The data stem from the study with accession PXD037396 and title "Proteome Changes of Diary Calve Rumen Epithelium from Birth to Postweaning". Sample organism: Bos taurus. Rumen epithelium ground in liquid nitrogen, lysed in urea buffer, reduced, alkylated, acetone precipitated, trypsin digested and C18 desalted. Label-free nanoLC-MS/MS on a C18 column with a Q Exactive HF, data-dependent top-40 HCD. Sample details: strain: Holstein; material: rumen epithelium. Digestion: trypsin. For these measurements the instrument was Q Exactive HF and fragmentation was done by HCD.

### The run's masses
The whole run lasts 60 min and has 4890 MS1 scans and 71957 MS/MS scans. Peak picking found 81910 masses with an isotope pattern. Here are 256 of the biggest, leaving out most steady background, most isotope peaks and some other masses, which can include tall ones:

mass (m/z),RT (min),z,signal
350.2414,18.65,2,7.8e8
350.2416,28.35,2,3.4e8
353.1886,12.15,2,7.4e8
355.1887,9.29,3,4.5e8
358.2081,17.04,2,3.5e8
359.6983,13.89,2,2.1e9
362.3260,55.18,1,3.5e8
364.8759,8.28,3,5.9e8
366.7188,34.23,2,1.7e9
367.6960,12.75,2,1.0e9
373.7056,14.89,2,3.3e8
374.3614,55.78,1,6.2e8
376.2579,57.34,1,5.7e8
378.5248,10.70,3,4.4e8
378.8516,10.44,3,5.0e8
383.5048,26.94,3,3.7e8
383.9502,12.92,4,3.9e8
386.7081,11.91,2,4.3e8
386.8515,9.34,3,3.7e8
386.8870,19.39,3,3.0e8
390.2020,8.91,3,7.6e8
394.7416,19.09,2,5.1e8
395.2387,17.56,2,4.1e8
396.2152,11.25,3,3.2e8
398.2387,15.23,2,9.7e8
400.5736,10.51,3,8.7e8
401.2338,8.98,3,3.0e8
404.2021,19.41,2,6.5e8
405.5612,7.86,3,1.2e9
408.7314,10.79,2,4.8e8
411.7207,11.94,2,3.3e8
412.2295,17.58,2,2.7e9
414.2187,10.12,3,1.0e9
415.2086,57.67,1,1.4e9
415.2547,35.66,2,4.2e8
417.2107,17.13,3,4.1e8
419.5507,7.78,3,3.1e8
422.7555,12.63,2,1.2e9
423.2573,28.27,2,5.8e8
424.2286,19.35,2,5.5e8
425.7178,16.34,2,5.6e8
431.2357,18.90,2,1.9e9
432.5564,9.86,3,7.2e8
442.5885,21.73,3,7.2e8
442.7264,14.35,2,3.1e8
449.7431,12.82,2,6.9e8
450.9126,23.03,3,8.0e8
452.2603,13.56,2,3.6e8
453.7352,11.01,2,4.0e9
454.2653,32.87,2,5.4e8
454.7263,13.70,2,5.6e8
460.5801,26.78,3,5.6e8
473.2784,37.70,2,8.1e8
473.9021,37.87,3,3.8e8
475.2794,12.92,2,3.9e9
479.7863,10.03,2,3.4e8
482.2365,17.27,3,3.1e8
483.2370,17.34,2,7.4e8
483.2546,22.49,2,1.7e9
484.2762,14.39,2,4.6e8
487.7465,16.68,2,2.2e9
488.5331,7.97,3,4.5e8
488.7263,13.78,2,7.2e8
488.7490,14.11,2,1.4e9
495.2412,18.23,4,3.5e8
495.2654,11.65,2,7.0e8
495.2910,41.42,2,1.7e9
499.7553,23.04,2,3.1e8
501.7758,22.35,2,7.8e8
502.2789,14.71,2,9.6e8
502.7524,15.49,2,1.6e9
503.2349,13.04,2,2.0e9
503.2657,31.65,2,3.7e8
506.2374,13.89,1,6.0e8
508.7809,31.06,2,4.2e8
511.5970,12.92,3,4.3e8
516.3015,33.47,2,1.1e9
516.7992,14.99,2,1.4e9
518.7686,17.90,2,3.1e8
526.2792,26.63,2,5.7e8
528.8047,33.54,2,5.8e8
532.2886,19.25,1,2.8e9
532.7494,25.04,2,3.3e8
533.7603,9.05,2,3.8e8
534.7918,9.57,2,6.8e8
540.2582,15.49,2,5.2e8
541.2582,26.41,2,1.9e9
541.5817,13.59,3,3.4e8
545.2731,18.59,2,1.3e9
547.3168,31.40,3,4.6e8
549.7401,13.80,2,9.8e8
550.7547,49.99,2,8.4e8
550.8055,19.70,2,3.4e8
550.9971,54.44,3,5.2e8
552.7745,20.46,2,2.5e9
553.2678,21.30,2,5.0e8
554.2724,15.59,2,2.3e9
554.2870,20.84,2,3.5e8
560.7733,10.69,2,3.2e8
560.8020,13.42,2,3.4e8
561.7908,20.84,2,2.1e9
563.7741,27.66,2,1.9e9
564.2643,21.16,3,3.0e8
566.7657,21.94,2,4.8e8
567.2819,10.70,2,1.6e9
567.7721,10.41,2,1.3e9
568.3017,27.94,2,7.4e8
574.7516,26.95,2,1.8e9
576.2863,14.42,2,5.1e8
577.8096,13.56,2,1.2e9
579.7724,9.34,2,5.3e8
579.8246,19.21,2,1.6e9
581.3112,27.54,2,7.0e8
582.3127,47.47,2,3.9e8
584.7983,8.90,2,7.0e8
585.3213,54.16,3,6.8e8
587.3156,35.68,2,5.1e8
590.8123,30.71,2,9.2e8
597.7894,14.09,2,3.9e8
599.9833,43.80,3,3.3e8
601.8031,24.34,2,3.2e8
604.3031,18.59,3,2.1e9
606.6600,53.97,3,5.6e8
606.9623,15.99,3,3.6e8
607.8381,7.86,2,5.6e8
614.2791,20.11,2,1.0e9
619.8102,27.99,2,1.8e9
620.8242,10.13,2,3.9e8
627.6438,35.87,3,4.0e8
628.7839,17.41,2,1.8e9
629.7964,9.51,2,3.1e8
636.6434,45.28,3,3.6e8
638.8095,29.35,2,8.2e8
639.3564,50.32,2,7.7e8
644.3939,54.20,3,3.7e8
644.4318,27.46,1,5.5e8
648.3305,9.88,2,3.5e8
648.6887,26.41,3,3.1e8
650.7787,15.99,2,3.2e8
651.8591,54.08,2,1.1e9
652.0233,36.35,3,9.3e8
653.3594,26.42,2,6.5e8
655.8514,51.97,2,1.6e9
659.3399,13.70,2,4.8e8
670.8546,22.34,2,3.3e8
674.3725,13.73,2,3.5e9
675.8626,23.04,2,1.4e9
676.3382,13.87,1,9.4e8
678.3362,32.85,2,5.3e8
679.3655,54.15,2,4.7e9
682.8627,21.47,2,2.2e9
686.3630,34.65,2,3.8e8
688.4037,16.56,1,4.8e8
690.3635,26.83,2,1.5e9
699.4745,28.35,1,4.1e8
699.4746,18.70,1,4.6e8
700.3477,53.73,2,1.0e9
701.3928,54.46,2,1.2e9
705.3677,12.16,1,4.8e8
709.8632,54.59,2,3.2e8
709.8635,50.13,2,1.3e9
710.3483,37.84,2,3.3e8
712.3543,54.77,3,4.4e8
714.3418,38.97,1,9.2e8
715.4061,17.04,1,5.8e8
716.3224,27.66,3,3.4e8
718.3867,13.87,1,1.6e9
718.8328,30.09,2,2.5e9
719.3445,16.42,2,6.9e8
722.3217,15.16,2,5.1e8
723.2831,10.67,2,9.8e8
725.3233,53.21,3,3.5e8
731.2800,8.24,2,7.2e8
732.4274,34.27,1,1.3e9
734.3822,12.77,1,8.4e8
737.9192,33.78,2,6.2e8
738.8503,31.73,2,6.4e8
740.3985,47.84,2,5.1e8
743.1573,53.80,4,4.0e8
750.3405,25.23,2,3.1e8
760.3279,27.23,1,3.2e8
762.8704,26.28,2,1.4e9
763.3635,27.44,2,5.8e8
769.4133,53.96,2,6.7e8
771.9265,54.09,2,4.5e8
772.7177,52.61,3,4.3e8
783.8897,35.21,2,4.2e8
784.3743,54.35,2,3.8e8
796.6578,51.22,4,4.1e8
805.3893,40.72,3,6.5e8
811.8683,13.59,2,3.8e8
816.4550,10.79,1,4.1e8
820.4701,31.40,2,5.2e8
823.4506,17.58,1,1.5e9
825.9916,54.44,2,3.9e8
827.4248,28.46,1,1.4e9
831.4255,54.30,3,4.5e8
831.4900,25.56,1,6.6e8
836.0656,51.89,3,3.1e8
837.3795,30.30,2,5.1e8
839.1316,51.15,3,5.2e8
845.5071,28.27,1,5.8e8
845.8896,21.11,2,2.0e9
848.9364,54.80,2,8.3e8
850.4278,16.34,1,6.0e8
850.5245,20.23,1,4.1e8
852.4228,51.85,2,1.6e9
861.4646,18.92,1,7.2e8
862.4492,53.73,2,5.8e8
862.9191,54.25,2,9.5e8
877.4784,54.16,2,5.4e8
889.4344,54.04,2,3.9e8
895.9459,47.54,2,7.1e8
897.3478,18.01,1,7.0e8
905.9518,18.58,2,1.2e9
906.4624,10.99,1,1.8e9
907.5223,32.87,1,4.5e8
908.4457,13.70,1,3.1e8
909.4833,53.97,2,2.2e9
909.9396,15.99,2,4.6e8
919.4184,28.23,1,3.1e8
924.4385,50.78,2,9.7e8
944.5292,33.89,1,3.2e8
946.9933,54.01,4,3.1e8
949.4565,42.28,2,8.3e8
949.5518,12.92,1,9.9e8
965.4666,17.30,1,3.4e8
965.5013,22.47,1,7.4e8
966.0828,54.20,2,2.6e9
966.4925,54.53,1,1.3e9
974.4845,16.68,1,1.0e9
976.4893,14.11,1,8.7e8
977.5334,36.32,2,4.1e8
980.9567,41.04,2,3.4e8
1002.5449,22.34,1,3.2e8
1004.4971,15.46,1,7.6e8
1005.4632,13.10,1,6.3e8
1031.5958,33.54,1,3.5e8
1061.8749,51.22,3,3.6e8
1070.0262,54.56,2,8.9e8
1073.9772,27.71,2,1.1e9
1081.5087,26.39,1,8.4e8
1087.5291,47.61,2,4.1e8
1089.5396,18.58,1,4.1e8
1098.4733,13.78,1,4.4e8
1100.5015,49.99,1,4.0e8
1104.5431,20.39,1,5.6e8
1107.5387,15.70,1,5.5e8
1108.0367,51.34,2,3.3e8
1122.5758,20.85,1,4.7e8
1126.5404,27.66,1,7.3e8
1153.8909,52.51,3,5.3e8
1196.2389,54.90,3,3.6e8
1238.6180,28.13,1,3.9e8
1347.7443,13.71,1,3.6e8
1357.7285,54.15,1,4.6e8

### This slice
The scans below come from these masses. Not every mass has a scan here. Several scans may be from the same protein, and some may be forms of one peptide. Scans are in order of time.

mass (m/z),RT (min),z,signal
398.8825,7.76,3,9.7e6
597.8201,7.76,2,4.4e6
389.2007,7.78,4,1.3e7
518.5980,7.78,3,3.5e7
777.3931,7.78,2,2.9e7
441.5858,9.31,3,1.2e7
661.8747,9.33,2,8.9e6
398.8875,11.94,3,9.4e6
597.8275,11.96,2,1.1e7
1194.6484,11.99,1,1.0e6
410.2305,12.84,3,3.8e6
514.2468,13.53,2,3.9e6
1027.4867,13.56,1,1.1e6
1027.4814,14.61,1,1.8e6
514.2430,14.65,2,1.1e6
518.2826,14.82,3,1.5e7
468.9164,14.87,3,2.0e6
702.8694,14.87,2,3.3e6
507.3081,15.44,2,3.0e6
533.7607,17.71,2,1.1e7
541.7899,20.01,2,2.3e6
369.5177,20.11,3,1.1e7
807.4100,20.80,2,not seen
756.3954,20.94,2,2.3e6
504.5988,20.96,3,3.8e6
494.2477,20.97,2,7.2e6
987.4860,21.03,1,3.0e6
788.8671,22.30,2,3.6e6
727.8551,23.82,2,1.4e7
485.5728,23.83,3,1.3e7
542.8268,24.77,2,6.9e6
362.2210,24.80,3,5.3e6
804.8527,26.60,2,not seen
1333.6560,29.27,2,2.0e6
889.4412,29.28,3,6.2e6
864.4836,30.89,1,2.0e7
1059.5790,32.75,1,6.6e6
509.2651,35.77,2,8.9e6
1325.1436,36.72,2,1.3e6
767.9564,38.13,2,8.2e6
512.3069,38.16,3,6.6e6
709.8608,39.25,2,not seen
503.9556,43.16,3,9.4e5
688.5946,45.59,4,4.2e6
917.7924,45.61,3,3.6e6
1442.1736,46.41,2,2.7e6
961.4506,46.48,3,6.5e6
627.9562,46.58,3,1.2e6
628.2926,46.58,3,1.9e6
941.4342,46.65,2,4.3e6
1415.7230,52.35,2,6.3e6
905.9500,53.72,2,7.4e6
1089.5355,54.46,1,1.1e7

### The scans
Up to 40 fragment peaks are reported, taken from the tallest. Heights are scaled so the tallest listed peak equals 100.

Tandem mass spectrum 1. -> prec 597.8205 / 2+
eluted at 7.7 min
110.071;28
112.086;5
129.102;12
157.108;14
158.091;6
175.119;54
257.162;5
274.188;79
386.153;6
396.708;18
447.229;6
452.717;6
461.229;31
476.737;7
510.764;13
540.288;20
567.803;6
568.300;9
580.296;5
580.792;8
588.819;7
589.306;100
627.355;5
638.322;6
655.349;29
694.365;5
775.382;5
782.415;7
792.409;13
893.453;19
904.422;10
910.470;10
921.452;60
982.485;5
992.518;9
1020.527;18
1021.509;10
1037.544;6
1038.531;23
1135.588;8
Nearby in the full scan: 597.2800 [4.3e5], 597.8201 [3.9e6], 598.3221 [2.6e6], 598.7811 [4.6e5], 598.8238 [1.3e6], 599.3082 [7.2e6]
Matched peaks: {"p-NH3++": 589.306, "y2": 274.188, "b7": 921.452, "y1": 175.119, "b7++": 461.229, "b5": 655.349, "immonium H": 110.071, "y8": 1038.531, "y4": 540.288, "y7-NH3": 893.453, "b6++": 396.708, "b8": 1020.527, "y1-H2O": 157.108, "b6": 792.409, "b8++": 510.764, "b7-NH3": 904.422, "y8-NH3": 1021.509, "y7": 910.470, "p-H2O++": 588.819, "y6": 782.415, "y1-NH3": 158.091, "b5-NH3": 638.322, "b7-NH3++": 452.717, "y7-NH3++": 447.229, "a5": 627.355, "y2-NH3": 257.162, "b6-NH3": 775.382, "immonium R-NH3": 112.086}
Match: RQQLEHEVR
Estimated probability: 0.99
Could also be: none
Source protein: Periplakin (PPL, F1N2K8)

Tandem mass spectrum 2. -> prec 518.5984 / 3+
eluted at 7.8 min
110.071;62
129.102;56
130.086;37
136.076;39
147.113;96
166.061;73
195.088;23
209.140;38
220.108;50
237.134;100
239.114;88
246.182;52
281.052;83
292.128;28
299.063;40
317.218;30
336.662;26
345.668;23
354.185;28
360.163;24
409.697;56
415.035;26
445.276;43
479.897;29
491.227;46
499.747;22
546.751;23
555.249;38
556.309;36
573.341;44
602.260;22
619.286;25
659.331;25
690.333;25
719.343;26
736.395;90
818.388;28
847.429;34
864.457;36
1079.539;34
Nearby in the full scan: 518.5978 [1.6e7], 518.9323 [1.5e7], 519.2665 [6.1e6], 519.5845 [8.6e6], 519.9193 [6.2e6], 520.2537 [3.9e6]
Matched peaks: {"b2": 237.134, "y1": 147.113, "y6": 736.395, "internal-HT": 239.114, "immonium H": 110.071, "b7++": 409.697, "y1-H2O": 129.102, "y2": 246.182, "b8++": 491.227, "y5": 573.341, "y4": 445.276, "immonium Y": 136.076, "a2": 209.140, "y1-NH3": 130.086, "y5-NH3": 556.309, "y7": 864.457, "y7-NH3": 847.429, "y9": 1079.539, "y3": 317.218, "internal-QY": 292.128, "b7": 818.388, "y12-NH3++": 719.343, "b6-H2O++": 336.662, "b6": 690.333, "b10++": 619.286, "y11++": 659.331, "b6++": 345.668, "b9-NH3++": 546.751}
Match: VHTHSQQYQQAVK
Estimated probability: 0.99
Could also be: none
Source protein: Periplakin (PPL, F1N2K8)

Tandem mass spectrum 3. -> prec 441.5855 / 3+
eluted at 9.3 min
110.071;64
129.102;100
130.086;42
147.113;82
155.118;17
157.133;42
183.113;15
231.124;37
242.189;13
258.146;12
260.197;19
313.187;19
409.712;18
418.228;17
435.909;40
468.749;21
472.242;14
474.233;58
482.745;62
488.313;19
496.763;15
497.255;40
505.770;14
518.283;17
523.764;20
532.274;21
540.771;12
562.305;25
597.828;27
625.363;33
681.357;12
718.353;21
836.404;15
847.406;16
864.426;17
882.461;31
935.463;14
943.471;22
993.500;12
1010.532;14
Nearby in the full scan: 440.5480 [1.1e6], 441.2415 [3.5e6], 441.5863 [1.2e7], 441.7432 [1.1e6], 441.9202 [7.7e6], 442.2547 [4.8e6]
Matched peaks: {"y1-H2O": 129.102, "y1": 147.113, "immonium H": 110.071, "b8++": 482.745, "b8-NH3++": 474.233, "y1-NH3": 130.086, "y8-NH3++": 497.255, "p-NH3+++": 435.909, "y5": 625.363, "y7": 882.461, "y10++": 597.828, "y9++": 562.305, "b9++": 532.274, "b9-NH3++": 523.764, "y2": 260.197, "y5++": 313.187, "y4": 488.313, "b7-NH3++": 409.712, "b7++": 418.228, "y8-H2O++": 496.763, "b2-NH3": 183.113, "y8++": 505.770, "y8": 1010.532, "y2-H2O": 242.189, "y8-NH3": 993.500, "b6-NH3": 681.357}
Match: KALQEQHEVLK
Estimated probability: 0.99
Could also be: none
Source protein: Periplakin (PPL, F1N2K8)

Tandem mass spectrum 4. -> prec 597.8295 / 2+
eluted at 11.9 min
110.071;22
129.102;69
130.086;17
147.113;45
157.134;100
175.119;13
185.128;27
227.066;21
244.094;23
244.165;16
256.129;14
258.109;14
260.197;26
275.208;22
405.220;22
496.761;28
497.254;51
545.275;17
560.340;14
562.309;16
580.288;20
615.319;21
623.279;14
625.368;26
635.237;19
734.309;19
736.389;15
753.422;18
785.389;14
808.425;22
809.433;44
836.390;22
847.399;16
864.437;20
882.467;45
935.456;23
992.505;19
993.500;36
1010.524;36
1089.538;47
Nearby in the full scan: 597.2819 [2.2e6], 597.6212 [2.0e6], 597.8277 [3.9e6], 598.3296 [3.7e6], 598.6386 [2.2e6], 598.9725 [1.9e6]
Compared with scan 3, this peptide measures about 128.09 Da lighter. The peaks in common include that scan's y1, y2, y5, y7, y8 and y9++.
Matched peaks: {"a2": 157.134, "y1-H2O": 129.102, "y8-NH3++": 497.254, "y7": 882.467, "y1": 147.113, "y8": 1010.524, "y8-NH3": 993.500, "y8-H2O++": 496.761, "b2": 185.128, "y2": 260.197, "y5": 625.368, "b8": 935.456, "immonium H": 110.071, "b7": 836.390, "y8-H2O": 992.505, "y6": 753.422, "y1-NH3": 130.086, "y9++": 562.309, "internal-QE": 258.109}
Match: ALQEQHEVLK
Estimated probability: 0.99
Could also be: none
Source protein: Periplakin (PPL, F1N2K8)

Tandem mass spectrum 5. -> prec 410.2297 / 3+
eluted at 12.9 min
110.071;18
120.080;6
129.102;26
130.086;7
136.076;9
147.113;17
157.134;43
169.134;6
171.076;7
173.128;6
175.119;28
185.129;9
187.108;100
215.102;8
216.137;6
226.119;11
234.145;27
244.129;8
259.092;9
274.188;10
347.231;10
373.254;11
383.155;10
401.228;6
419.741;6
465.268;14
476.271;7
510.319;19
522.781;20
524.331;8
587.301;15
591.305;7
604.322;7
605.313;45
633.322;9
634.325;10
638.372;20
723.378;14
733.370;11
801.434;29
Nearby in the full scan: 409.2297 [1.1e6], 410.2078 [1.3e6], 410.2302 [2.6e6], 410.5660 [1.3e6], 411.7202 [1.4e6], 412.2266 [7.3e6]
Matched peaks: {"a2": 157.134, "y6": 801.434, "y1": 175.119, "y8++": 522.781, "y5": 638.372, "y4": 510.319, "immonium H": 110.071, "y7++": 465.268, "y3": 373.254, "y2": 274.188, "b2": 185.129, "immonium Y": 136.076, "b5": 591.305, "y6++": 401.228}
Match: ALDKYQHVVR
Estimated probability: 0.99
Could also be: none
Source protein: Periplakin (PPL, F1N2K8)

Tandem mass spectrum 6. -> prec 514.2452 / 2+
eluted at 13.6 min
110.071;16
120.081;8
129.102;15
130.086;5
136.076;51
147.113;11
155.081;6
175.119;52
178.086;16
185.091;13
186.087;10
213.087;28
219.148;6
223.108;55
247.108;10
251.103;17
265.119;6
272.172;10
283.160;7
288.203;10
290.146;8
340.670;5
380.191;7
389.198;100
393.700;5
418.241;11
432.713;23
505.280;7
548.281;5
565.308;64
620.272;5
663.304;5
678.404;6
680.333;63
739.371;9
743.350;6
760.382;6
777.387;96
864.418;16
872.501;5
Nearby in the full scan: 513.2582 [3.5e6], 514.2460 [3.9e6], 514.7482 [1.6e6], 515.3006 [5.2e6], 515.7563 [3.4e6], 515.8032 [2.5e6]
Matched peaks: {"y6++": 389.198, "y6": 777.387, "y4": 565.308, "y5": 680.333, "a2": 223.108, "y1": 175.119, "immonium Y": 136.076, "internal-PD": 213.087, "y7++": 432.713, "b2": 251.103, "y7": 864.418, "internal-SP": 185.091, "y3": 418.241, "immonium F": 120.081, "y2": 290.146, "y4++": 283.160, "y6-H2O++": 380.191, "y5-NH3": 663.304, "y5++": 340.670, "y4-NH3": 548.281}
Match: YSPDFKDR
Estimated probability: 0.99
Could also be: none
Source protein: Periplakin (PPL, F1N2K8)

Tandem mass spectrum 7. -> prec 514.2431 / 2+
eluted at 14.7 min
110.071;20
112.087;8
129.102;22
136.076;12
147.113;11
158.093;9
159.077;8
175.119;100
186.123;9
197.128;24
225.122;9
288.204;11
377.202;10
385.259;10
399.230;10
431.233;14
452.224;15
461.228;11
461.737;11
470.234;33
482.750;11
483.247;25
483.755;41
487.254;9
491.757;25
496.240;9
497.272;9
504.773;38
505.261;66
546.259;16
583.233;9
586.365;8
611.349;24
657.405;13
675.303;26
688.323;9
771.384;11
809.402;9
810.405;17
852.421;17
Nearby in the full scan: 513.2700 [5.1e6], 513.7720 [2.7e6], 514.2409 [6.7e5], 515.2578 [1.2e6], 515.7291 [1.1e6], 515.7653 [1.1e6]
Matched peaks: {"y1": 175.119, "y5": 675.303, "a2": 197.128, "y4": 546.259, "y3": 431.233, "y1-NH3": 158.093, "b2": 225.122, "immonium R-NH3": 112.087}
Match: [Gln->pyro-Glu]-QLQEDQQR
Estimated probability: 0.99
Could also be: none
Source protein: Periplakin (PPL, F1N2K8)

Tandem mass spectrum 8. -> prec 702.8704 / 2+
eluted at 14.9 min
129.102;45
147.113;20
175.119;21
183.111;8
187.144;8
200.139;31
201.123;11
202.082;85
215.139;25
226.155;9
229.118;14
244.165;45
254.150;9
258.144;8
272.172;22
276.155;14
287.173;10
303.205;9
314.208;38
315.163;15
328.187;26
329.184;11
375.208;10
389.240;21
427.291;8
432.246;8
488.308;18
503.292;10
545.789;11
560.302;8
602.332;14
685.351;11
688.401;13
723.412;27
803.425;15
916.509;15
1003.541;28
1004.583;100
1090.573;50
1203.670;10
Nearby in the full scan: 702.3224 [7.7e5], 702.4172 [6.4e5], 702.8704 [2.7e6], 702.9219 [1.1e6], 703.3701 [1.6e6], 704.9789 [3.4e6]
Matched peaks: {"b2": 202.082, "y10": 1090.573, "y1-H2O": 129.102, "y9": 1003.541, "y1": 147.113, "y7": 803.425, "y8": 916.509, "b3": 315.163, "y11++": 602.332, "y6": 688.401, "y10++": 545.789, "a3": 287.173, "y3": 303.205, "y5": 560.302, "y4": 432.246}
Match: SNLSSLDKQEGVK
Estimated probability: 0.99
Could also be: none
Source protein: Gamma-glutamylcyclotransferase (GGCT, Q32LE4)

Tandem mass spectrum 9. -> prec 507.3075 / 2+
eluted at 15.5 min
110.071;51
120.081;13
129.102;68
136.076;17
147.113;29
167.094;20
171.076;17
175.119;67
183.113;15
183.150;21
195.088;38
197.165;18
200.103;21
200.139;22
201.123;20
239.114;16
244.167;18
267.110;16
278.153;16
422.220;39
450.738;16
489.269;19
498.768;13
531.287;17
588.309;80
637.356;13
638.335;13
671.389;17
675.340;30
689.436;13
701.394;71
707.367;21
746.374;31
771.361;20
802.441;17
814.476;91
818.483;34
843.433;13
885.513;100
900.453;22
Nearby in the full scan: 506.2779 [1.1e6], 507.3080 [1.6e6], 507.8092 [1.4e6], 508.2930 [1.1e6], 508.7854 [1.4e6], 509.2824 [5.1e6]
Matched peaks: {"y8": 885.513, "y7": 814.476, "y5": 588.309, "y6": 701.394, "y1": 175.119, "b2": 200.139, "y4": 531.287, "b2-NH3": 183.113}
Match: KALLGEVQR
Estimated probability: 0.99
Could also be: none
Source protein: Periplakin (PPL, F1N2K8)

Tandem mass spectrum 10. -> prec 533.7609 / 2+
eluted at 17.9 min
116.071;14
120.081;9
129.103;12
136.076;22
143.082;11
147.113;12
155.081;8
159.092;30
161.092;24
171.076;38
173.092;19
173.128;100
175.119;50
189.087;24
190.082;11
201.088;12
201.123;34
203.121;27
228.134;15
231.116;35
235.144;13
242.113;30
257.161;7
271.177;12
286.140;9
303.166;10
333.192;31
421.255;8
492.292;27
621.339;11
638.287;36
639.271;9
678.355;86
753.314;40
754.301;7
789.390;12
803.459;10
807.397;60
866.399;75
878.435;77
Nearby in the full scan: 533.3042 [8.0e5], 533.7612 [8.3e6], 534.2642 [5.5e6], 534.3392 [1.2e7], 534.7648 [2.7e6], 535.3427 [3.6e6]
Matched peaks: {"y6": 678.355, "y8": 878.435, "y7": 807.397, "y1": 175.119, "b2-H2O": 171.076, "b3-H2O": 242.113, "y4": 492.292, "b2": 189.087, "a2": 161.092, "internal-TA": 173.092, "internal-AE": 201.088, "y7-H2O": 789.390, "y5": 621.339, "immonium F": 120.081, "internal-TA-H2O": 155.081, "y3": 421.255, "y2-NH3": 257.161}
Match: STAEGEAFVR
Estimated probability: 0.99
Could also be: none
Source protein: Periplakin (PPL, F1N2K8)

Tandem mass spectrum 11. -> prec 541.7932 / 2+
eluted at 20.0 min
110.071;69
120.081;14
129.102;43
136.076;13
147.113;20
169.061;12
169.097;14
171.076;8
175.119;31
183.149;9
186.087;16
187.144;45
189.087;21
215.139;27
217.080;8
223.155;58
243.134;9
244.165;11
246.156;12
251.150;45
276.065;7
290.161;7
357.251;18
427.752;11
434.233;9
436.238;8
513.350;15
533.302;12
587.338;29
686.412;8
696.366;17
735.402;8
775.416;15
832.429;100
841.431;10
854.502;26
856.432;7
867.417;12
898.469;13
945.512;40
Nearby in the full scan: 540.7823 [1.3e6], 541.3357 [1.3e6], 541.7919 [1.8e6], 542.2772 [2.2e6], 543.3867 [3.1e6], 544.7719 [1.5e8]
Matched peaks: {"y7": 832.429, "immonium H": 110.071, "a2": 223.155, "b2": 251.150, "y8": 945.512, "y1": 175.119, "y6": 775.416, "immonium F": 120.081, "b3-H2O": 290.161}
Match: HLGPQFVER
Estimated probability: 0.99
Could also be: none
Source protein: 5', 3'-nucleotidase, cytosolic (NT5C, G3X6X2)

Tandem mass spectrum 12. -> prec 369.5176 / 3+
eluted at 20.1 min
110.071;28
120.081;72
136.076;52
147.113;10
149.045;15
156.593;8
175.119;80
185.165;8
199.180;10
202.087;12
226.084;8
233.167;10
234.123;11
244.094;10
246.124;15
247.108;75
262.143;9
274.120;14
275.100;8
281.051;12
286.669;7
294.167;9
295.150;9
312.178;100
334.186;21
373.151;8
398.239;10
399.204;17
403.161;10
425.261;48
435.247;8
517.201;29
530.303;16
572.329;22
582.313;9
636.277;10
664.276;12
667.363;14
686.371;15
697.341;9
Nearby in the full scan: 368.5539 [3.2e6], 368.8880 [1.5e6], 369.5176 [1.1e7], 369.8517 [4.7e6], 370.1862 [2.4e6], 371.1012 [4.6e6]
Matched peaks: {"y2": 312.178, "y1": 175.119, "immonium F": 120.081, "immonium Y": 136.076, "y3": 425.261, "b4-H2O": 517.201, "immonium H": 110.071, "y4": 572.329, "y6-H2O++": 399.204, "y5": 686.371, "b2-H2O": 274.120, "b5-H2O": 664.276, "b3-H2O": 403.161, "internal-EN": 244.094, "y2-H2O": 294.167, "y2-NH3": 295.150, "y2++": 156.593, "b2-NH3": 275.100, "internal-EN-H2O": 226.084, "y4++": 286.669}
Match: QYENFIHR
Estimated probability: 0.99
Could also be: none
Source protein: Periplakin (PPL, F1N2K8)

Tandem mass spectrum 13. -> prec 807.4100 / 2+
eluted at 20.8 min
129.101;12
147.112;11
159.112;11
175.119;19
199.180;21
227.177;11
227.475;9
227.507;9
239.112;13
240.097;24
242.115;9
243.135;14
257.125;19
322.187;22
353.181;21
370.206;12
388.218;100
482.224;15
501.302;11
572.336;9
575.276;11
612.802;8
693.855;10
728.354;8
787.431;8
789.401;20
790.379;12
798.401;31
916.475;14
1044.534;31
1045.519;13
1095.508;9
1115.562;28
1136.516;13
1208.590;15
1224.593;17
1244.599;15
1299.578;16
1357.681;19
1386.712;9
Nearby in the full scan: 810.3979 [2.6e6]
Matched peaks: {"y4": 388.218, "p-H2O++": 798.401, "y11": 1044.534, "y12": 1115.562, "b2-NH3": 240.097, "b3-NH3": 353.181, "b2": 257.125, "y14": 1357.681, "b4-NH3": 482.224, "y13": 1244.599, "b12-H2O": 1208.590, "internal-LE": 243.135, "y9": 916.475, "b2-H2O": 239.112, "y1-H2O": 129.101, "b3": 370.206, "y1": 147.112, "y5": 501.302, "y6": 572.336, "b11-H2O": 1095.508}
Match: QQLEAGASQEALPGSK
Estimated probability: 0.99
Could also be: none
Source protein: Periplakin (PPL, F1N2K8)

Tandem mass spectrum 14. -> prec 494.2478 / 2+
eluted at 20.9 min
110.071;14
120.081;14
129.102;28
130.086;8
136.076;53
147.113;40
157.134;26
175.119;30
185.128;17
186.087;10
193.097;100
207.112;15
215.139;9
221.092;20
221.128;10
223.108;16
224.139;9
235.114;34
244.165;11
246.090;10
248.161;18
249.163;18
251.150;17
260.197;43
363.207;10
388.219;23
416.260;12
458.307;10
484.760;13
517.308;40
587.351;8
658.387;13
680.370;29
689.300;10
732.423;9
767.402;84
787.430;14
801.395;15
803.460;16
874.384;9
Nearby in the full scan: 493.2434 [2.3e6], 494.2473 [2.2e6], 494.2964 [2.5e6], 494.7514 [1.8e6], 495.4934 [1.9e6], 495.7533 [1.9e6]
Matched peaks: {"a2": 193.097, "y6": 767.402, "immonium Y": 136.076, "y4": 517.308, "y1": 175.119, "y5": 680.370, "b2": 221.092, "y3": 416.260, "internal-TL": 215.139}
Match: GYSYTLQR
Estimated probability: 0.99
Could also be: none
Source protein: Periplakin (PPL, F1N2K8)
Looks chimeric with: QAEAELGLR, 2+, precursor 493.77. Ions: y4 458.307, y5 587.351, y6 658.387, y7 787.430

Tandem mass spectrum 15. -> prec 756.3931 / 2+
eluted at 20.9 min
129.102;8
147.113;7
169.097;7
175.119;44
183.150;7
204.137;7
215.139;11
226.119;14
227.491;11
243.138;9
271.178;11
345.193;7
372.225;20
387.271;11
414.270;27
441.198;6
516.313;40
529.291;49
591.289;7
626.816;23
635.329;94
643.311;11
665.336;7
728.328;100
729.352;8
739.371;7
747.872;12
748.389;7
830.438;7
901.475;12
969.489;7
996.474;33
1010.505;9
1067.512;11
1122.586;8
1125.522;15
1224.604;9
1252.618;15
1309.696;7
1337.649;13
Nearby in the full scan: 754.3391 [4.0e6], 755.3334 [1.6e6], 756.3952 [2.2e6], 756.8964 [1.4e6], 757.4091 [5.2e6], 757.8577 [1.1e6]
Matched peaks: {"y11++": 635.329, "y9++": 529.291, "y1": 175.119, "y4": 516.313, "b9": 996.474, "y11-NH3++": 626.816, "b10": 1125.522, "y11-NH3": 1252.618, "y8": 901.475, "a2": 215.139, "y3": 387.271, "y2-NH3": 271.178, "y7": 830.438}
Match: IEPDRAQADEVLR
Estimated probability: 0.99
Could also be: none
Source protein: Periplakin (PPL, F1N2K8)

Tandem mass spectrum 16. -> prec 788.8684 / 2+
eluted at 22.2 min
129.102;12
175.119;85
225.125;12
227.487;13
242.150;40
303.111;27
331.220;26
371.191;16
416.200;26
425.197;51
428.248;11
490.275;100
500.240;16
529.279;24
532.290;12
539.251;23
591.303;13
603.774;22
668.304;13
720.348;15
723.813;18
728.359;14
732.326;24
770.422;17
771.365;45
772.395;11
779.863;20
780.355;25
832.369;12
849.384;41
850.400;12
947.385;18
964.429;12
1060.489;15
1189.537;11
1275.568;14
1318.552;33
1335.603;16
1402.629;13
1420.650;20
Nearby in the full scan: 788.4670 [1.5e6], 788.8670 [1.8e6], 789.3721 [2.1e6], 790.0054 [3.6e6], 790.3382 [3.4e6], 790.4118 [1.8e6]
Matched peaks: {"y1": 175.119, "y6++": 425.197, "y6": 849.384, "b2": 242.150, "y10-NH3": 1318.552, "y6-H2O++": 416.200, "y2": 331.220, "p-NH3++": 780.355, "y11++": 732.326, "y8++": 539.251, "y9++": 603.774, "p-H2O++": 779.863, "y7-NH3": 947.385, "y11-NH3++": 723.813, "b3": 371.191, "y10": 1335.603, "b4": 500.240, "y5": 720.348, "y8-NH3": 1060.489, "b6": 728.359, "y4": 591.303, "b11": 1402.629, "y10++": 668.304, "y6-NH3": 832.369, "y7": 964.429, "b2-NH3": 225.125, "y9-NH3": 1189.537}
Match: IQEELDEEMERR
Estimated probability: 0.99
Could also be: none
Source protein: Periplakin (PPL, F1N2K8)

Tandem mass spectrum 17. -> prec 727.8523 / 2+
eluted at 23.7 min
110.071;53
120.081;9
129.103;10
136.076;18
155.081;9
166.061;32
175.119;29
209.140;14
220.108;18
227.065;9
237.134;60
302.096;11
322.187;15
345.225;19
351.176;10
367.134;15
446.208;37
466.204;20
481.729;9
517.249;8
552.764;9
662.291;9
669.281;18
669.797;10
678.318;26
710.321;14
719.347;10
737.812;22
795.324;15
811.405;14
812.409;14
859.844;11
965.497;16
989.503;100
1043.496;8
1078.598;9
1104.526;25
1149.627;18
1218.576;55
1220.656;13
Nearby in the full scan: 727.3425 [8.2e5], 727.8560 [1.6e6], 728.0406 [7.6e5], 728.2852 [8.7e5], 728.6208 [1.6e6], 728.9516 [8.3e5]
Matched peaks: {"y8": 989.503, "b2": 237.134, "y10": 1218.576, "immonium H": 110.071, "y1": 175.119, "y11++": 678.318, "y9": 1104.526, "b4": 466.204, "y2": 322.187, "internal-HND": 367.134, "a2": 209.140, "p-NH3++": 719.347, "b3": 351.176, "immonium F": 120.081, "y9++": 552.764}
Match: VHNDPQLEAEFR
Estimated probability: 0.99
Could also be: none
Source protein: Periplakin (PPL, F1N2K8)

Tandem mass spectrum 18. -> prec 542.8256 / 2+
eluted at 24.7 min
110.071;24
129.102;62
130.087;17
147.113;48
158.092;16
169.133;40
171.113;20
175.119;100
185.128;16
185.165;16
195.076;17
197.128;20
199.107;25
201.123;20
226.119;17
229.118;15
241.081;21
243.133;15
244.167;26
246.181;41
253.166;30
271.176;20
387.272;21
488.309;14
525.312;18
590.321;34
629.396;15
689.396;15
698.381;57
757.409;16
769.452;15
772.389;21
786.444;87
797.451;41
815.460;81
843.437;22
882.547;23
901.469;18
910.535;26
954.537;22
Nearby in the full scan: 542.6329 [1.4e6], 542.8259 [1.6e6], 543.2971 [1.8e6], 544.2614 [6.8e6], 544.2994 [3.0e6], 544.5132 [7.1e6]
Matched peaks: {"y1": 175.119, "y7": 815.460, "b6": 698.381, "b7": 797.451, "b2-NH3": 253.166, "b8": 910.535, "y8-NH3": 954.537, "y3": 387.272, "y2-NH3": 271.176, "y1-NH3": 158.092, "y5": 629.396, "a7": 769.452}
Match: LRGELEVLR
Estimated probability: 0.99
Could also be: none
Source protein: Periplakin (PPL, F1N2K8)

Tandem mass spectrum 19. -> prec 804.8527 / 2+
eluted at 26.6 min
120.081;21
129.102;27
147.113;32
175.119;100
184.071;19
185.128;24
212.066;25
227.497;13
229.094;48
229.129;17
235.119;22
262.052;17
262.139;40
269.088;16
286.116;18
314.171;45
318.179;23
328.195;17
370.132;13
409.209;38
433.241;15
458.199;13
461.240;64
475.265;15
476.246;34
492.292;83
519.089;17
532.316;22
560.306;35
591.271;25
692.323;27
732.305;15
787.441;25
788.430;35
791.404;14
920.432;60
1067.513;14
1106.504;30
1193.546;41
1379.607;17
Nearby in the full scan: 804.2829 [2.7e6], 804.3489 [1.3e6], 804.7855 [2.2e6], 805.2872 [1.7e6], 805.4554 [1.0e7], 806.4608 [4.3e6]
Matched peaks: {"y9": 920.432, "b2": 229.094, "y11": 1193.546, "y5": 476.246, "y1": 147.113, "y10": 1106.504, "y7": 692.323, "y1-H2O": 129.102, "y6": 591.271, "b2-NH3": 212.066, "y3": 318.179, "b3": 286.116, "y13": 1379.607, "b3-NH3": 269.088}
Match: NNGESWDLTDSAGNK picked at isotope +1
Estimated probability: 0.99
Could also be: none
Source protein: Periplakin (PPL, F1N2K8)

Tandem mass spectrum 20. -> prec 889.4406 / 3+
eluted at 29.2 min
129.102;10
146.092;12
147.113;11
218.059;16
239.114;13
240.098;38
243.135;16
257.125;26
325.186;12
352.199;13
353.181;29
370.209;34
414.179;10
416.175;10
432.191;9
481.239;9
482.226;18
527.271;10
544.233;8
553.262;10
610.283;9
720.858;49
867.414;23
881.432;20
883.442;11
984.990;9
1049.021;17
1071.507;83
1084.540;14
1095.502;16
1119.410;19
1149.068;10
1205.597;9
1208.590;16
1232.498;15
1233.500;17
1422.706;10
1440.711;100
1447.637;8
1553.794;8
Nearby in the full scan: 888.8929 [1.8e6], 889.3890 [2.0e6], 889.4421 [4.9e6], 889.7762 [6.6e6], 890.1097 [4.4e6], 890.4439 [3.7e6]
Against scan 13, this peptide measures about 1052.49 Da heavier. Recurring here: that scan's b2, b3 and y1. Moved by the same mass: scan 13's y4 to 1440.711 (y14 here), y5 to 1553.794 (y15 here).
Matched peaks: {"y14": 1440.711, "y10": 1071.507, "y14++": 720.858, "b2-NH3": 240.098, "b3": 370.209, "b3-NH3": 353.181, "b2": 257.125, "b4-NH3": 482.226, "y21++": 1049.021, "internal-LE": 243.135, "b12-H2O": 1208.590, "b11-H2O": 1095.502, "y22++": 1084.540, "b2-H2O": 239.114, "b3-H2O": 352.199, "p-H2O+++": 883.442, "y1": 147.113, "y1-H2O": 129.102, "y23++": 1149.068, "b5-NH3": 553.262, "internal-ASQE": 416.175, "y14-H2O": 1422.706, "b6-NH3": 610.283, "y24++": 1205.597, "b4-H2O": 481.239, "y19++": 984.990, "y15": 1553.794}
Match: QQLEAGASQEALPGSKPGPGAEETWK
Estimated probability: 0.90
Could also be: none
Source protein: Periplakin (PPL, F1N2K8)

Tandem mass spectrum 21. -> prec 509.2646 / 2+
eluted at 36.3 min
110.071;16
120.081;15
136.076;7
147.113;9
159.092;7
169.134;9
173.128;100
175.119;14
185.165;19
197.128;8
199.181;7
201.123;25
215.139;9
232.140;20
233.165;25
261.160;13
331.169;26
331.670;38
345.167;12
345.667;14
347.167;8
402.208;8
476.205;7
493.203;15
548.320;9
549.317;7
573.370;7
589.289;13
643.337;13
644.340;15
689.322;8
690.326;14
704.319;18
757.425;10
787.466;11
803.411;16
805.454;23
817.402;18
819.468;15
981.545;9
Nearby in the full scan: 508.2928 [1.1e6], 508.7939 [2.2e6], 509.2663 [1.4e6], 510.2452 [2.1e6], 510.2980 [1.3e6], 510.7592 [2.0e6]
Matched peaks: {"a2": 173.128, "b2": 201.123, "y2": 232.140, "y6": 704.319, "y7": 817.402, "y1": 175.119, "y5": 589.289, "y3": 347.167, "y4": 476.205}
Match: SLLDLEN[Deamidated]GR
Estimated probability: 0.99
Could also be: none
Source protein: Periplakin (PPL, F1N2K8)

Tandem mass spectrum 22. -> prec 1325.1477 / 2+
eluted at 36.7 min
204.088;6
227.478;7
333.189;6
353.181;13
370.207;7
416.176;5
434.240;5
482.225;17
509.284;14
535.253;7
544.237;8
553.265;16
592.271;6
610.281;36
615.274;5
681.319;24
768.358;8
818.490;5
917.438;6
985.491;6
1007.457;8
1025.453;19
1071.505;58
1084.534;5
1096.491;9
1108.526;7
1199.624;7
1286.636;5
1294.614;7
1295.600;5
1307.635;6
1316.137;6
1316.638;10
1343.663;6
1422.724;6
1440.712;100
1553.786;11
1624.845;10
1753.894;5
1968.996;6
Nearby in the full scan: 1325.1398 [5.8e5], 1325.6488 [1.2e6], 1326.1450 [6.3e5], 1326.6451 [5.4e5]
Against scan 20, the neutral mass is about 17.02 Da lighter. The peaks in common include scan 20's y10, y14, y15 and y22++. Moved by the same mass: scan 20's b3 to 353.181.
Matched peaks: {"y14": 1440.712, "y10": 1071.505, "b6": 610.281, "b7": 681.319, "b10": 1025.453, "b4": 482.225, "b5": 553.265, "b3": 353.181, "y15": 1553.786, "p-NH3++": 1316.638, "y16": 1624.845, "b11": 1096.491, "b8": 768.358, "b10-H2O": 1007.457, "internal-PGSK": 370.207, "b5-H2O": 535.253, "b23++": 1108.526, "y11": 1199.624, "y2": 333.189, "y13": 1343.663, "y14-H2O": 1422.724, "y8": 917.438, "y19": 1968.996, "b6-H2O": 592.271, "p-H2O++": 1316.137, "y22++": 1084.534, "y3": 434.240, "y17": 1753.894, "internal-ASQE": 416.176, "y12": 1286.636}
Match: [Gln->pyro-Glu]-QQLEAGASQEALPGSKPGPGAEETWK
Estimated probability: 0.99
Could also be: none
Source protein: Periplakin (PPL, F1N2K8)

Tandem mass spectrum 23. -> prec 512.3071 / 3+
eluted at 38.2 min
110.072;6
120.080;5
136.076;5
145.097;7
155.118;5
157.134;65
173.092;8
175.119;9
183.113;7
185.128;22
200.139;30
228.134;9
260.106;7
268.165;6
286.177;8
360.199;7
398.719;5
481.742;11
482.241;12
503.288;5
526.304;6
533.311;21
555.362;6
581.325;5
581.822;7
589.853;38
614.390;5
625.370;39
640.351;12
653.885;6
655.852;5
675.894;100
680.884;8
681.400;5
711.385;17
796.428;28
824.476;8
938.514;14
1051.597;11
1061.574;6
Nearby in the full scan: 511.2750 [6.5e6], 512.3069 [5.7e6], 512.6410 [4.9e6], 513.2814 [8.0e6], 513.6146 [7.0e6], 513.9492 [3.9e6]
Matched peaks: {"y12++": 675.894, "a2": 157.134, "y11++": 625.370, "y10++": 589.853, "y7": 796.428, "b2": 185.128, "y9++": 533.311, "y1": 175.119, "b3": 286.177, "internal-TA": 173.092, "y3": 360.199, "internal-TA-CO": 145.097, "b3-H2O": 268.165, "y7++": 398.719}
Match: AITAILRPPLEQGR
Estimated probability: 0.99
Could also be: none
Source protein: Periplakin (PPL, F1N2K8)
Looks chimeric with: NLMQLNLAHNTLR, 3+, precursor 513.28. Ions: b2 228.134, y5 640.351, y6 711.385, y7 824.476, y8 938.514, y9 1051.597

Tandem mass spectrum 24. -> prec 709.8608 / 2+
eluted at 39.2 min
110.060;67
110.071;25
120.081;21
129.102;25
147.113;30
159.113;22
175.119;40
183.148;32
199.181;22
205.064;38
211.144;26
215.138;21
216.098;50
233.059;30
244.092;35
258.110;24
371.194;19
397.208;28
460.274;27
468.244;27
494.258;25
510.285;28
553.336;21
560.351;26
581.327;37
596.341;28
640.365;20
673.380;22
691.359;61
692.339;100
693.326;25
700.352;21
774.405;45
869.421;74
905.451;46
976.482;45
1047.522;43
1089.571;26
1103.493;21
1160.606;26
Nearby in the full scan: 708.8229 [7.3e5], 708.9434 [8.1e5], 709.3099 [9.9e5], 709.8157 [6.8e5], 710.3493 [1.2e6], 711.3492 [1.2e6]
Matched peaks: {"y8": 905.451, "y9": 976.482, "y7": 774.405, "y10": 1047.522, "y1": 175.119, "y11": 1160.606, "b2": 258.110, "p-H2O++": 700.352, "b3": 371.194}
Match: QELAAMASELQAR picked at isotope +1
Estimated probability: 0.99
Could also be: none
Source protein: Periplakin (PPL, F1N2K8)

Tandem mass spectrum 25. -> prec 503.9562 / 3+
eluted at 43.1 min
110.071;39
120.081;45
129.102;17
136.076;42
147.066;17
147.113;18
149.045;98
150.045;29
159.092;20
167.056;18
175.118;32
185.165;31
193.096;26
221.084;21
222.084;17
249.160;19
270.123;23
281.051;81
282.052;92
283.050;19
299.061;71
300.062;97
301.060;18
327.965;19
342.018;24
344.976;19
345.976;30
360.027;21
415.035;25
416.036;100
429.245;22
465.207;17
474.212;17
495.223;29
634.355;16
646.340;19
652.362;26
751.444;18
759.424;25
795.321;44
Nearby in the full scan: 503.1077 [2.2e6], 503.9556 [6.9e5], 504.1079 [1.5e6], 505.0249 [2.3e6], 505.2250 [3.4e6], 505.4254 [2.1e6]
Matched peaks: {"b6": 652.362, "y6": 759.424, "y5": 646.340, "y1": 147.113, "y1-H2O": 129.102, "b6-H2O": 634.355}
Match: KPLPDTVLEELQK
Estimated probability: 0.90
Could also be: none
Source protein: Superkiller complex protein 3 (SKIC3, A0A3Q1M8Y4)

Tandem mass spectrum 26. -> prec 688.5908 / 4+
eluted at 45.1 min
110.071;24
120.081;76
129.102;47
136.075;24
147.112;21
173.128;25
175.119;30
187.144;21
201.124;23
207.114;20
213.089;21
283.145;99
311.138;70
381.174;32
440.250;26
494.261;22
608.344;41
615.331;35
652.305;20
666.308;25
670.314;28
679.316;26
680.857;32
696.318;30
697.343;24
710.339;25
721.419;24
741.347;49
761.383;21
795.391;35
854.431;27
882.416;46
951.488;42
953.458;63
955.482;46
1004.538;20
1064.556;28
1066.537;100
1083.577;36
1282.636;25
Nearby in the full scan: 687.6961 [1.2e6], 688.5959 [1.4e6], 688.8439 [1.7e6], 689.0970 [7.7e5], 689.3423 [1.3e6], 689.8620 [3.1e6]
Matched peaks: {"b10": 1066.537, "immonium F": 120.081, "y6": 741.347, "y1-H2O": 129.102, "y8": 955.482, "b6": 608.344, "internal-PDPA": 381.174, "y5": 670.314, "y7": 854.431, "b4": 440.250, "y11": 1282.636, "y12-NH3++": 697.343, "immonium H": 110.071, "b7": 721.419, "internal-PDPAL": 494.261, "y1": 147.112, "y5-H2O": 652.305}
Match: KVPDPALEESFQQAQQTLAEEQHK
Estimated probability: 0.90
Could also be: none
Source protein: Periplakin (PPL, F1N2K8)

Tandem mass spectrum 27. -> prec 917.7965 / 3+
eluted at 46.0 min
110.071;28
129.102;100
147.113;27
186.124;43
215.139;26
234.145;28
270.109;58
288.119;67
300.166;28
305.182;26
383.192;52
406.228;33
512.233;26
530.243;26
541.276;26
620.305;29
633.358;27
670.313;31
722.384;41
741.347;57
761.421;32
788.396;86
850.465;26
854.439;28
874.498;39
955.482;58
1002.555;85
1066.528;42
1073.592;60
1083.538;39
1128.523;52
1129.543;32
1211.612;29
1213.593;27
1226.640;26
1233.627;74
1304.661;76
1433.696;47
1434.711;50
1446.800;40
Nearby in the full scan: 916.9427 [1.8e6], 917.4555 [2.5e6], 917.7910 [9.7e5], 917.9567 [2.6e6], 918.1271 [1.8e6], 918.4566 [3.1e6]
Same neutral mass as scan 26, at another charge. The peaks in common include that scan's b10, y1, y5, y6, y7 and y8.
Matched peaks: {"y1-H2O": 129.102, "y8": 955.482, "y6": 741.347, "b10": 1066.528, "y9": 1083.538, "y5": 670.313, "y10": 1211.612, "y7": 854.439, "immonium H": 110.071, "y1": 147.113, "b11": 1213.593, "y4": 541.276, "b8": 850.465}
Match: KVPDPALEESFQQAQQTLAEEQHK
Estimated probability: 0.90
Could also be: none
Source protein: Periplakin (PPL, F1N2K8)
Looks chimeric with: DATLEAC[Carbamidomethyl]AGALQNLTASK, 2+, precursor 917.45. Ions: y2 234.145, b3 288.119, y3 305.182, y4 406.228, b5 530.243, y6 633.358, y8 874.498, y10 1002.555, y11 1073.592, y12 1233.627, y13 1304.661, y14 1433.696

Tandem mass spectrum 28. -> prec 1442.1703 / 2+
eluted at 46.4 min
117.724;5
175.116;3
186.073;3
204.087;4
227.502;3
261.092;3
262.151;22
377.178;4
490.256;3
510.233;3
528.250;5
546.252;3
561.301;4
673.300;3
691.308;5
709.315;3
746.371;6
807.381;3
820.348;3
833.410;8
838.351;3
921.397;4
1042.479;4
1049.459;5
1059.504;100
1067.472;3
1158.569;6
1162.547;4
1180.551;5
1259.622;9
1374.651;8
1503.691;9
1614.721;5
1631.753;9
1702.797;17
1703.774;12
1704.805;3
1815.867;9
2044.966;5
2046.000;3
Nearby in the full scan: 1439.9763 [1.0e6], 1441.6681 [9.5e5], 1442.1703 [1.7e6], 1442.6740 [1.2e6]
Matched peaks: {"y10": 1059.504, "y2": 262.151, "y16": 1702.797, "y14": 1503.691, "y12": 1259.622, "y15": 1631.753, "y17": 1815.867, "y8": 833.410, "y13": 1374.651, "y11": 1158.569, "y7": 746.371, "b10": 1180.551, "b6-H2O": 691.308, "b9-H2O": 1049.459, "y19": 2044.966, "y15-NH3": 1614.721, "b5-H2O": 528.250, "y3": 377.178, "b8-H2O": 921.397, "b10-H2O": 1162.547, "y5": 561.301, "y10-NH3": 1042.479, "b7": 838.351, "b7-H2O": 820.348, "b2": 261.092, "b9": 1067.472, "y4": 490.256, "y15-H2O++": 807.381, "y1": 175.116, "b6": 709.315, "b5": 546.252}
Match: EMLATYETQLAQEDTVPESGQALDSR picked at isotope +1
Estimated probability: 0.99
Could also be: none
Source protein: Periplakin (PPL, F1N2K8)

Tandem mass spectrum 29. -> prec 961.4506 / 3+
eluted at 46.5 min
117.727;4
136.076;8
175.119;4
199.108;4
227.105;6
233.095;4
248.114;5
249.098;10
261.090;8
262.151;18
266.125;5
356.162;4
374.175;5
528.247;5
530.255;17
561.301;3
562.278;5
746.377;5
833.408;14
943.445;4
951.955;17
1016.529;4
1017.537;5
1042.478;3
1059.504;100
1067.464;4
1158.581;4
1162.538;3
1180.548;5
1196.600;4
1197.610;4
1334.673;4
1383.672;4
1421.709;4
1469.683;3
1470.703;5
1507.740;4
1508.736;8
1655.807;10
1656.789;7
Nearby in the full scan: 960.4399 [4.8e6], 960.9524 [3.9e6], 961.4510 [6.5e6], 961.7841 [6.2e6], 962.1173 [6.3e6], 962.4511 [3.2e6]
Matched peaks: {"y10": 1059.504, "y2": 262.151, "y10++": 530.255, "y8": 833.408, "immonium Y": 136.076, "b2": 261.090, "y7": 746.377, "b10": 1180.548, "b5-H2O": 528.247, "b3": 374.175, "a2": 233.095, "y1": 175.119, "b9": 1067.464, "y11": 1158.581, "b3-H2O": 356.162, "y5": 561.301, "b10-H2O": 1162.538, "y10-NH3": 1042.478}
Match: EMLATYETQLAQEDTVPESGQALDSR
Estimated probability: 0.90
Could also be: none
Source protein: Periplakin (PPL, F1N2K8)

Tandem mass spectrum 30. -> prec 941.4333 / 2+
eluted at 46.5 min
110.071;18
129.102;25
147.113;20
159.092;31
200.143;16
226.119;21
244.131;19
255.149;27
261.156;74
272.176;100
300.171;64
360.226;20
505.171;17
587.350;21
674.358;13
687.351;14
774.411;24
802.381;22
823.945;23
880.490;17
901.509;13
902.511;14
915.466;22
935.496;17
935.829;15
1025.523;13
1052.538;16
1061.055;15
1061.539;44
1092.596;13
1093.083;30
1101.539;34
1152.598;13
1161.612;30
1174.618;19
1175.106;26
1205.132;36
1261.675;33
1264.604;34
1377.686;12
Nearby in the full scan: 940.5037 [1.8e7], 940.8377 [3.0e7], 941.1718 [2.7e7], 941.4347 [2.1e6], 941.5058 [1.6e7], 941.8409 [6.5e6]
Matched peaks: {"y9": 1101.539, "y10": 1264.604, "immonium W": 159.092, "y7": 802.381, "y8": 915.466, "b4": 505.171, "y6": 687.351, "y11": 1377.686}
Match: C[Carbamidomethyl]TNELYWLDQQAQGR
Estimated probability: 0.90
Could also be: none
Source protein: Periplakin (PPL, F1N2K8)
Looks chimeric with: WLLSHTEQRPQVAVIC[Carbamidomethyl]GSGLGGLVNK, 3+, precursor 940.50. Ions: y1 147.113, y2 261.156, b2 300.171, y6 587.350, y10 901.509, y11 1061.539, y12 1174.618

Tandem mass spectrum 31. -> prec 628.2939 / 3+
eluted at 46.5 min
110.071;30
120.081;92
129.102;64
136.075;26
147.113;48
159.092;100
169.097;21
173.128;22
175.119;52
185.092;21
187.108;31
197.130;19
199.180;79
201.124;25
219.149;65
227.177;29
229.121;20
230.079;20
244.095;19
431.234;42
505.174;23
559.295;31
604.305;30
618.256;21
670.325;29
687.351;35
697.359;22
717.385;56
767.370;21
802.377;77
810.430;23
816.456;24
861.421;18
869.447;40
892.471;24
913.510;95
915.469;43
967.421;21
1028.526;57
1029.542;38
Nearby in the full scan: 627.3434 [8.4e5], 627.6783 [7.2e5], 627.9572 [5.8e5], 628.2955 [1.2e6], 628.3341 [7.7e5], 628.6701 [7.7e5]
Matched peaks: {"immonium W": 159.092, "y7": 802.377, "y1": 175.119, "y8": 915.469, "y4": 431.234, "y6": 687.351, "y5": 559.295, "y6-NH3": 670.325, "immonium Y": 136.075, "b4": 505.174, "b5": 618.256, "y14++": 861.421}
Match: C[Carbamidomethyl]TNELYWLDQQAQGR picked at isotope +1
Estimated probability: 0.99
Could also be: none
Source protein: Periplakin (PPL, F1N2K8)

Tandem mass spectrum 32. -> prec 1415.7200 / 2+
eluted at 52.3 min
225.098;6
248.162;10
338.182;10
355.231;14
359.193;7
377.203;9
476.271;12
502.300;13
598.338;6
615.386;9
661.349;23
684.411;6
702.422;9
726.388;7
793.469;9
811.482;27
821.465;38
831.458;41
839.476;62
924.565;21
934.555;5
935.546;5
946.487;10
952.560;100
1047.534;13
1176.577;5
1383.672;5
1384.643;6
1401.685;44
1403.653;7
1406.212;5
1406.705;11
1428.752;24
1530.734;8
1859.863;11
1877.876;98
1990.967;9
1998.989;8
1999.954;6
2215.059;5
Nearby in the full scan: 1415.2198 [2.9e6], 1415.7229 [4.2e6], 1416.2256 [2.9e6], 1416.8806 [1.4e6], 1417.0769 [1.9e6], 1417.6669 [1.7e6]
Matched peaks: {"b8": 952.560, "y17": 1877.876, "b7": 839.476, "y13": 1401.685, "y8": 831.458, "b7-H2O": 821.465, "a7": 811.482, "b12": 1428.752, "y6": 661.349, "a8": 924.565, "b3": 355.231, "y10": 1047.534, "b4": 502.300, "y4": 476.271, "p-NH3++": 1406.705, "y17-H2O": 1859.863, "y2": 248.162, "internal-LSH": 338.182, "y9": 946.487, "b6": 702.422, "y18": 1990.967, "b5": 615.386, "y3": 377.203, "b17": 1998.989, "y14": 1530.734, "y3-H2O": 359.193, "b6-H2O": 684.411, "internal-SH": 225.098, "y13-NH3": 1384.643, "y11": 1176.577, "y13-H2O": 1383.672, "p-H2O++": 1406.212, "y20": 2215.059, "b8-H2O": 934.555, "b8-NH3": 935.546}
Match: LLQFLSHIPSYEPQETDGLGQVETK picked at isotope +1
Estimated probability: 0.99
Could also be: none
Source protein: Periplakin (PPL, F1N2K8)

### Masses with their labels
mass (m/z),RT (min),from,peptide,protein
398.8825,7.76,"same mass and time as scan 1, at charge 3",RQQLEHEVR,PPL
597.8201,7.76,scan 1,RQQLEHEVR,PPL
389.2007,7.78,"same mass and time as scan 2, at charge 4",VHTHSQQYQQAVK,PPL
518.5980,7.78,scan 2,VHTHSQQYQQAVK,PPL
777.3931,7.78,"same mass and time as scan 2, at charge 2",VHTHSQQYQQAVK,PPL
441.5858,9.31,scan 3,KALQEQHEVLK,PPL
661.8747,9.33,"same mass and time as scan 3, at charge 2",KALQEQHEVLK,PPL
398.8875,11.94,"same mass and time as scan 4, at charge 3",ALQEQHEVLK,PPL
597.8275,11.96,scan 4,ALQEQHEVLK,PPL
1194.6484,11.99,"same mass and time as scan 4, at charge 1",ALQEQHEVLK,PPL
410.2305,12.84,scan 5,ALDKYQHVVR,PPL
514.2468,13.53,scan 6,YSPDFKDR,PPL
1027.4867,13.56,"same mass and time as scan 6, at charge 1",YSPDFKDR,PPL
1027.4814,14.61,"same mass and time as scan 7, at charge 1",[Gln->pyro-Glu]-QLQEDQQR,PPL
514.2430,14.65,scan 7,[Gln->pyro-Glu]-QLQEDQQR,PPL
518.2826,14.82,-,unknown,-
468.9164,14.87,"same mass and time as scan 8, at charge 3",SNLSSLDKQEGVK,GGCT
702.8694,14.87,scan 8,SNLSSLDKQEGVK,GGCT
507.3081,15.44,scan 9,KALLGEVQR,PPL
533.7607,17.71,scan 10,STAEGEAFVR,PPL
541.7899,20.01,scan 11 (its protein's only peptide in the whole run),HLGPQFVER,NT5C (rests on one peptide)
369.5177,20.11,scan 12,QYENFIHR,PPL
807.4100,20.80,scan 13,QQLEAGASQEALPGSK,PPL
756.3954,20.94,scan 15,IEPDRAQADEVLR,PPL
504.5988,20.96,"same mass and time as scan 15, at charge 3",IEPDRAQADEVLR,PPL
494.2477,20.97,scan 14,GYSYTLQR,PPL
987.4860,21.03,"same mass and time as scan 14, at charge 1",GYSYTLQR,PPL
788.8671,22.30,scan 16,IQEELDEEMERR,PPL
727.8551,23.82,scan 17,VHNDPQLEAEFR,PPL
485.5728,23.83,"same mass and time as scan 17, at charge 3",VHNDPQLEAEFR,PPL
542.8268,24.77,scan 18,LRGELEVLR,PPL
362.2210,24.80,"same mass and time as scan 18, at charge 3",LRGELEVLR,PPL
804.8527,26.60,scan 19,NNGESWDLTDSAGNK picked at isotope +1,PPL
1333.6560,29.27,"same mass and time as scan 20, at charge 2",QQLEAGASQEALPGSKPGPGAEETWK,PPL
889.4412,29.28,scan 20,QQLEAGASQEALPGSKPGPGAEETWK,PPL
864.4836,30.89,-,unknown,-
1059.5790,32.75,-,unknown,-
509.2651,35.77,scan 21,SLLDLEN[Deamidated]GR,PPL
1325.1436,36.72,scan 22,[Gln->pyro-Glu]-QQLEAGASQEALPGSKPGPGAEETWK,PPL
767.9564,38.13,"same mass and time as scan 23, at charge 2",AITAILRPPLEQGR,PPL
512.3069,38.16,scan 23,AITAILRPPLEQGR,PPL
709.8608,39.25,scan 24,QELAAMASELQAR picked at isotope +1,PPL
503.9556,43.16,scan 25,KPLPDTVLEELQK,SKIC3
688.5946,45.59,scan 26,KVPDPALEESFQQAQQTLAEEQHK,PPL
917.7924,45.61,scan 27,KVPDPALEESFQQAQQTLAEEQHK,PPL
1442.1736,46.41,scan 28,EMLATYETQLAQEDTVPESGQALDSR picked at isotope +1,PPL
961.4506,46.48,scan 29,EMLATYETQLAQEDTVPESGQALDSR,PPL
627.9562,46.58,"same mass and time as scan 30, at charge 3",C[Carbamidomethyl]TNELYWLDQQAQGR,PPL
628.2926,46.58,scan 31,C[Carbamidomethyl]TNELYWLDQQAQGR picked at isotope +1,PPL
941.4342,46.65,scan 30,C[Carbamidomethyl]TNELYWLDQQAQGR,PPL
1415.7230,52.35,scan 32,LLQFLSHIPSYEPQETDGLGQVETK picked at isotope +1,PPL
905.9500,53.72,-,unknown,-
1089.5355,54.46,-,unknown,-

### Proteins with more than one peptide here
- Scans 1, 2, 3, 4, 5, 6, 7, 9, 10, 12, 13, 14, 15, 16, 17, 18, 19, 20, 21, 22, 23, 24, 26, 27, 28, 29, 30, 31 and 32: 25 peptides of Periplakin (PPL, F1N2K8). These scans cover residues 333-347, 365-372, 458-465, 481-490, 531-553, 593-603, 636-649, 678-687, 738-763, 765-786, 854-878, 899-911, 922-930, 981-1026, 1052-1075, 1112-1133 and 1172-1191 of its 1871 residues.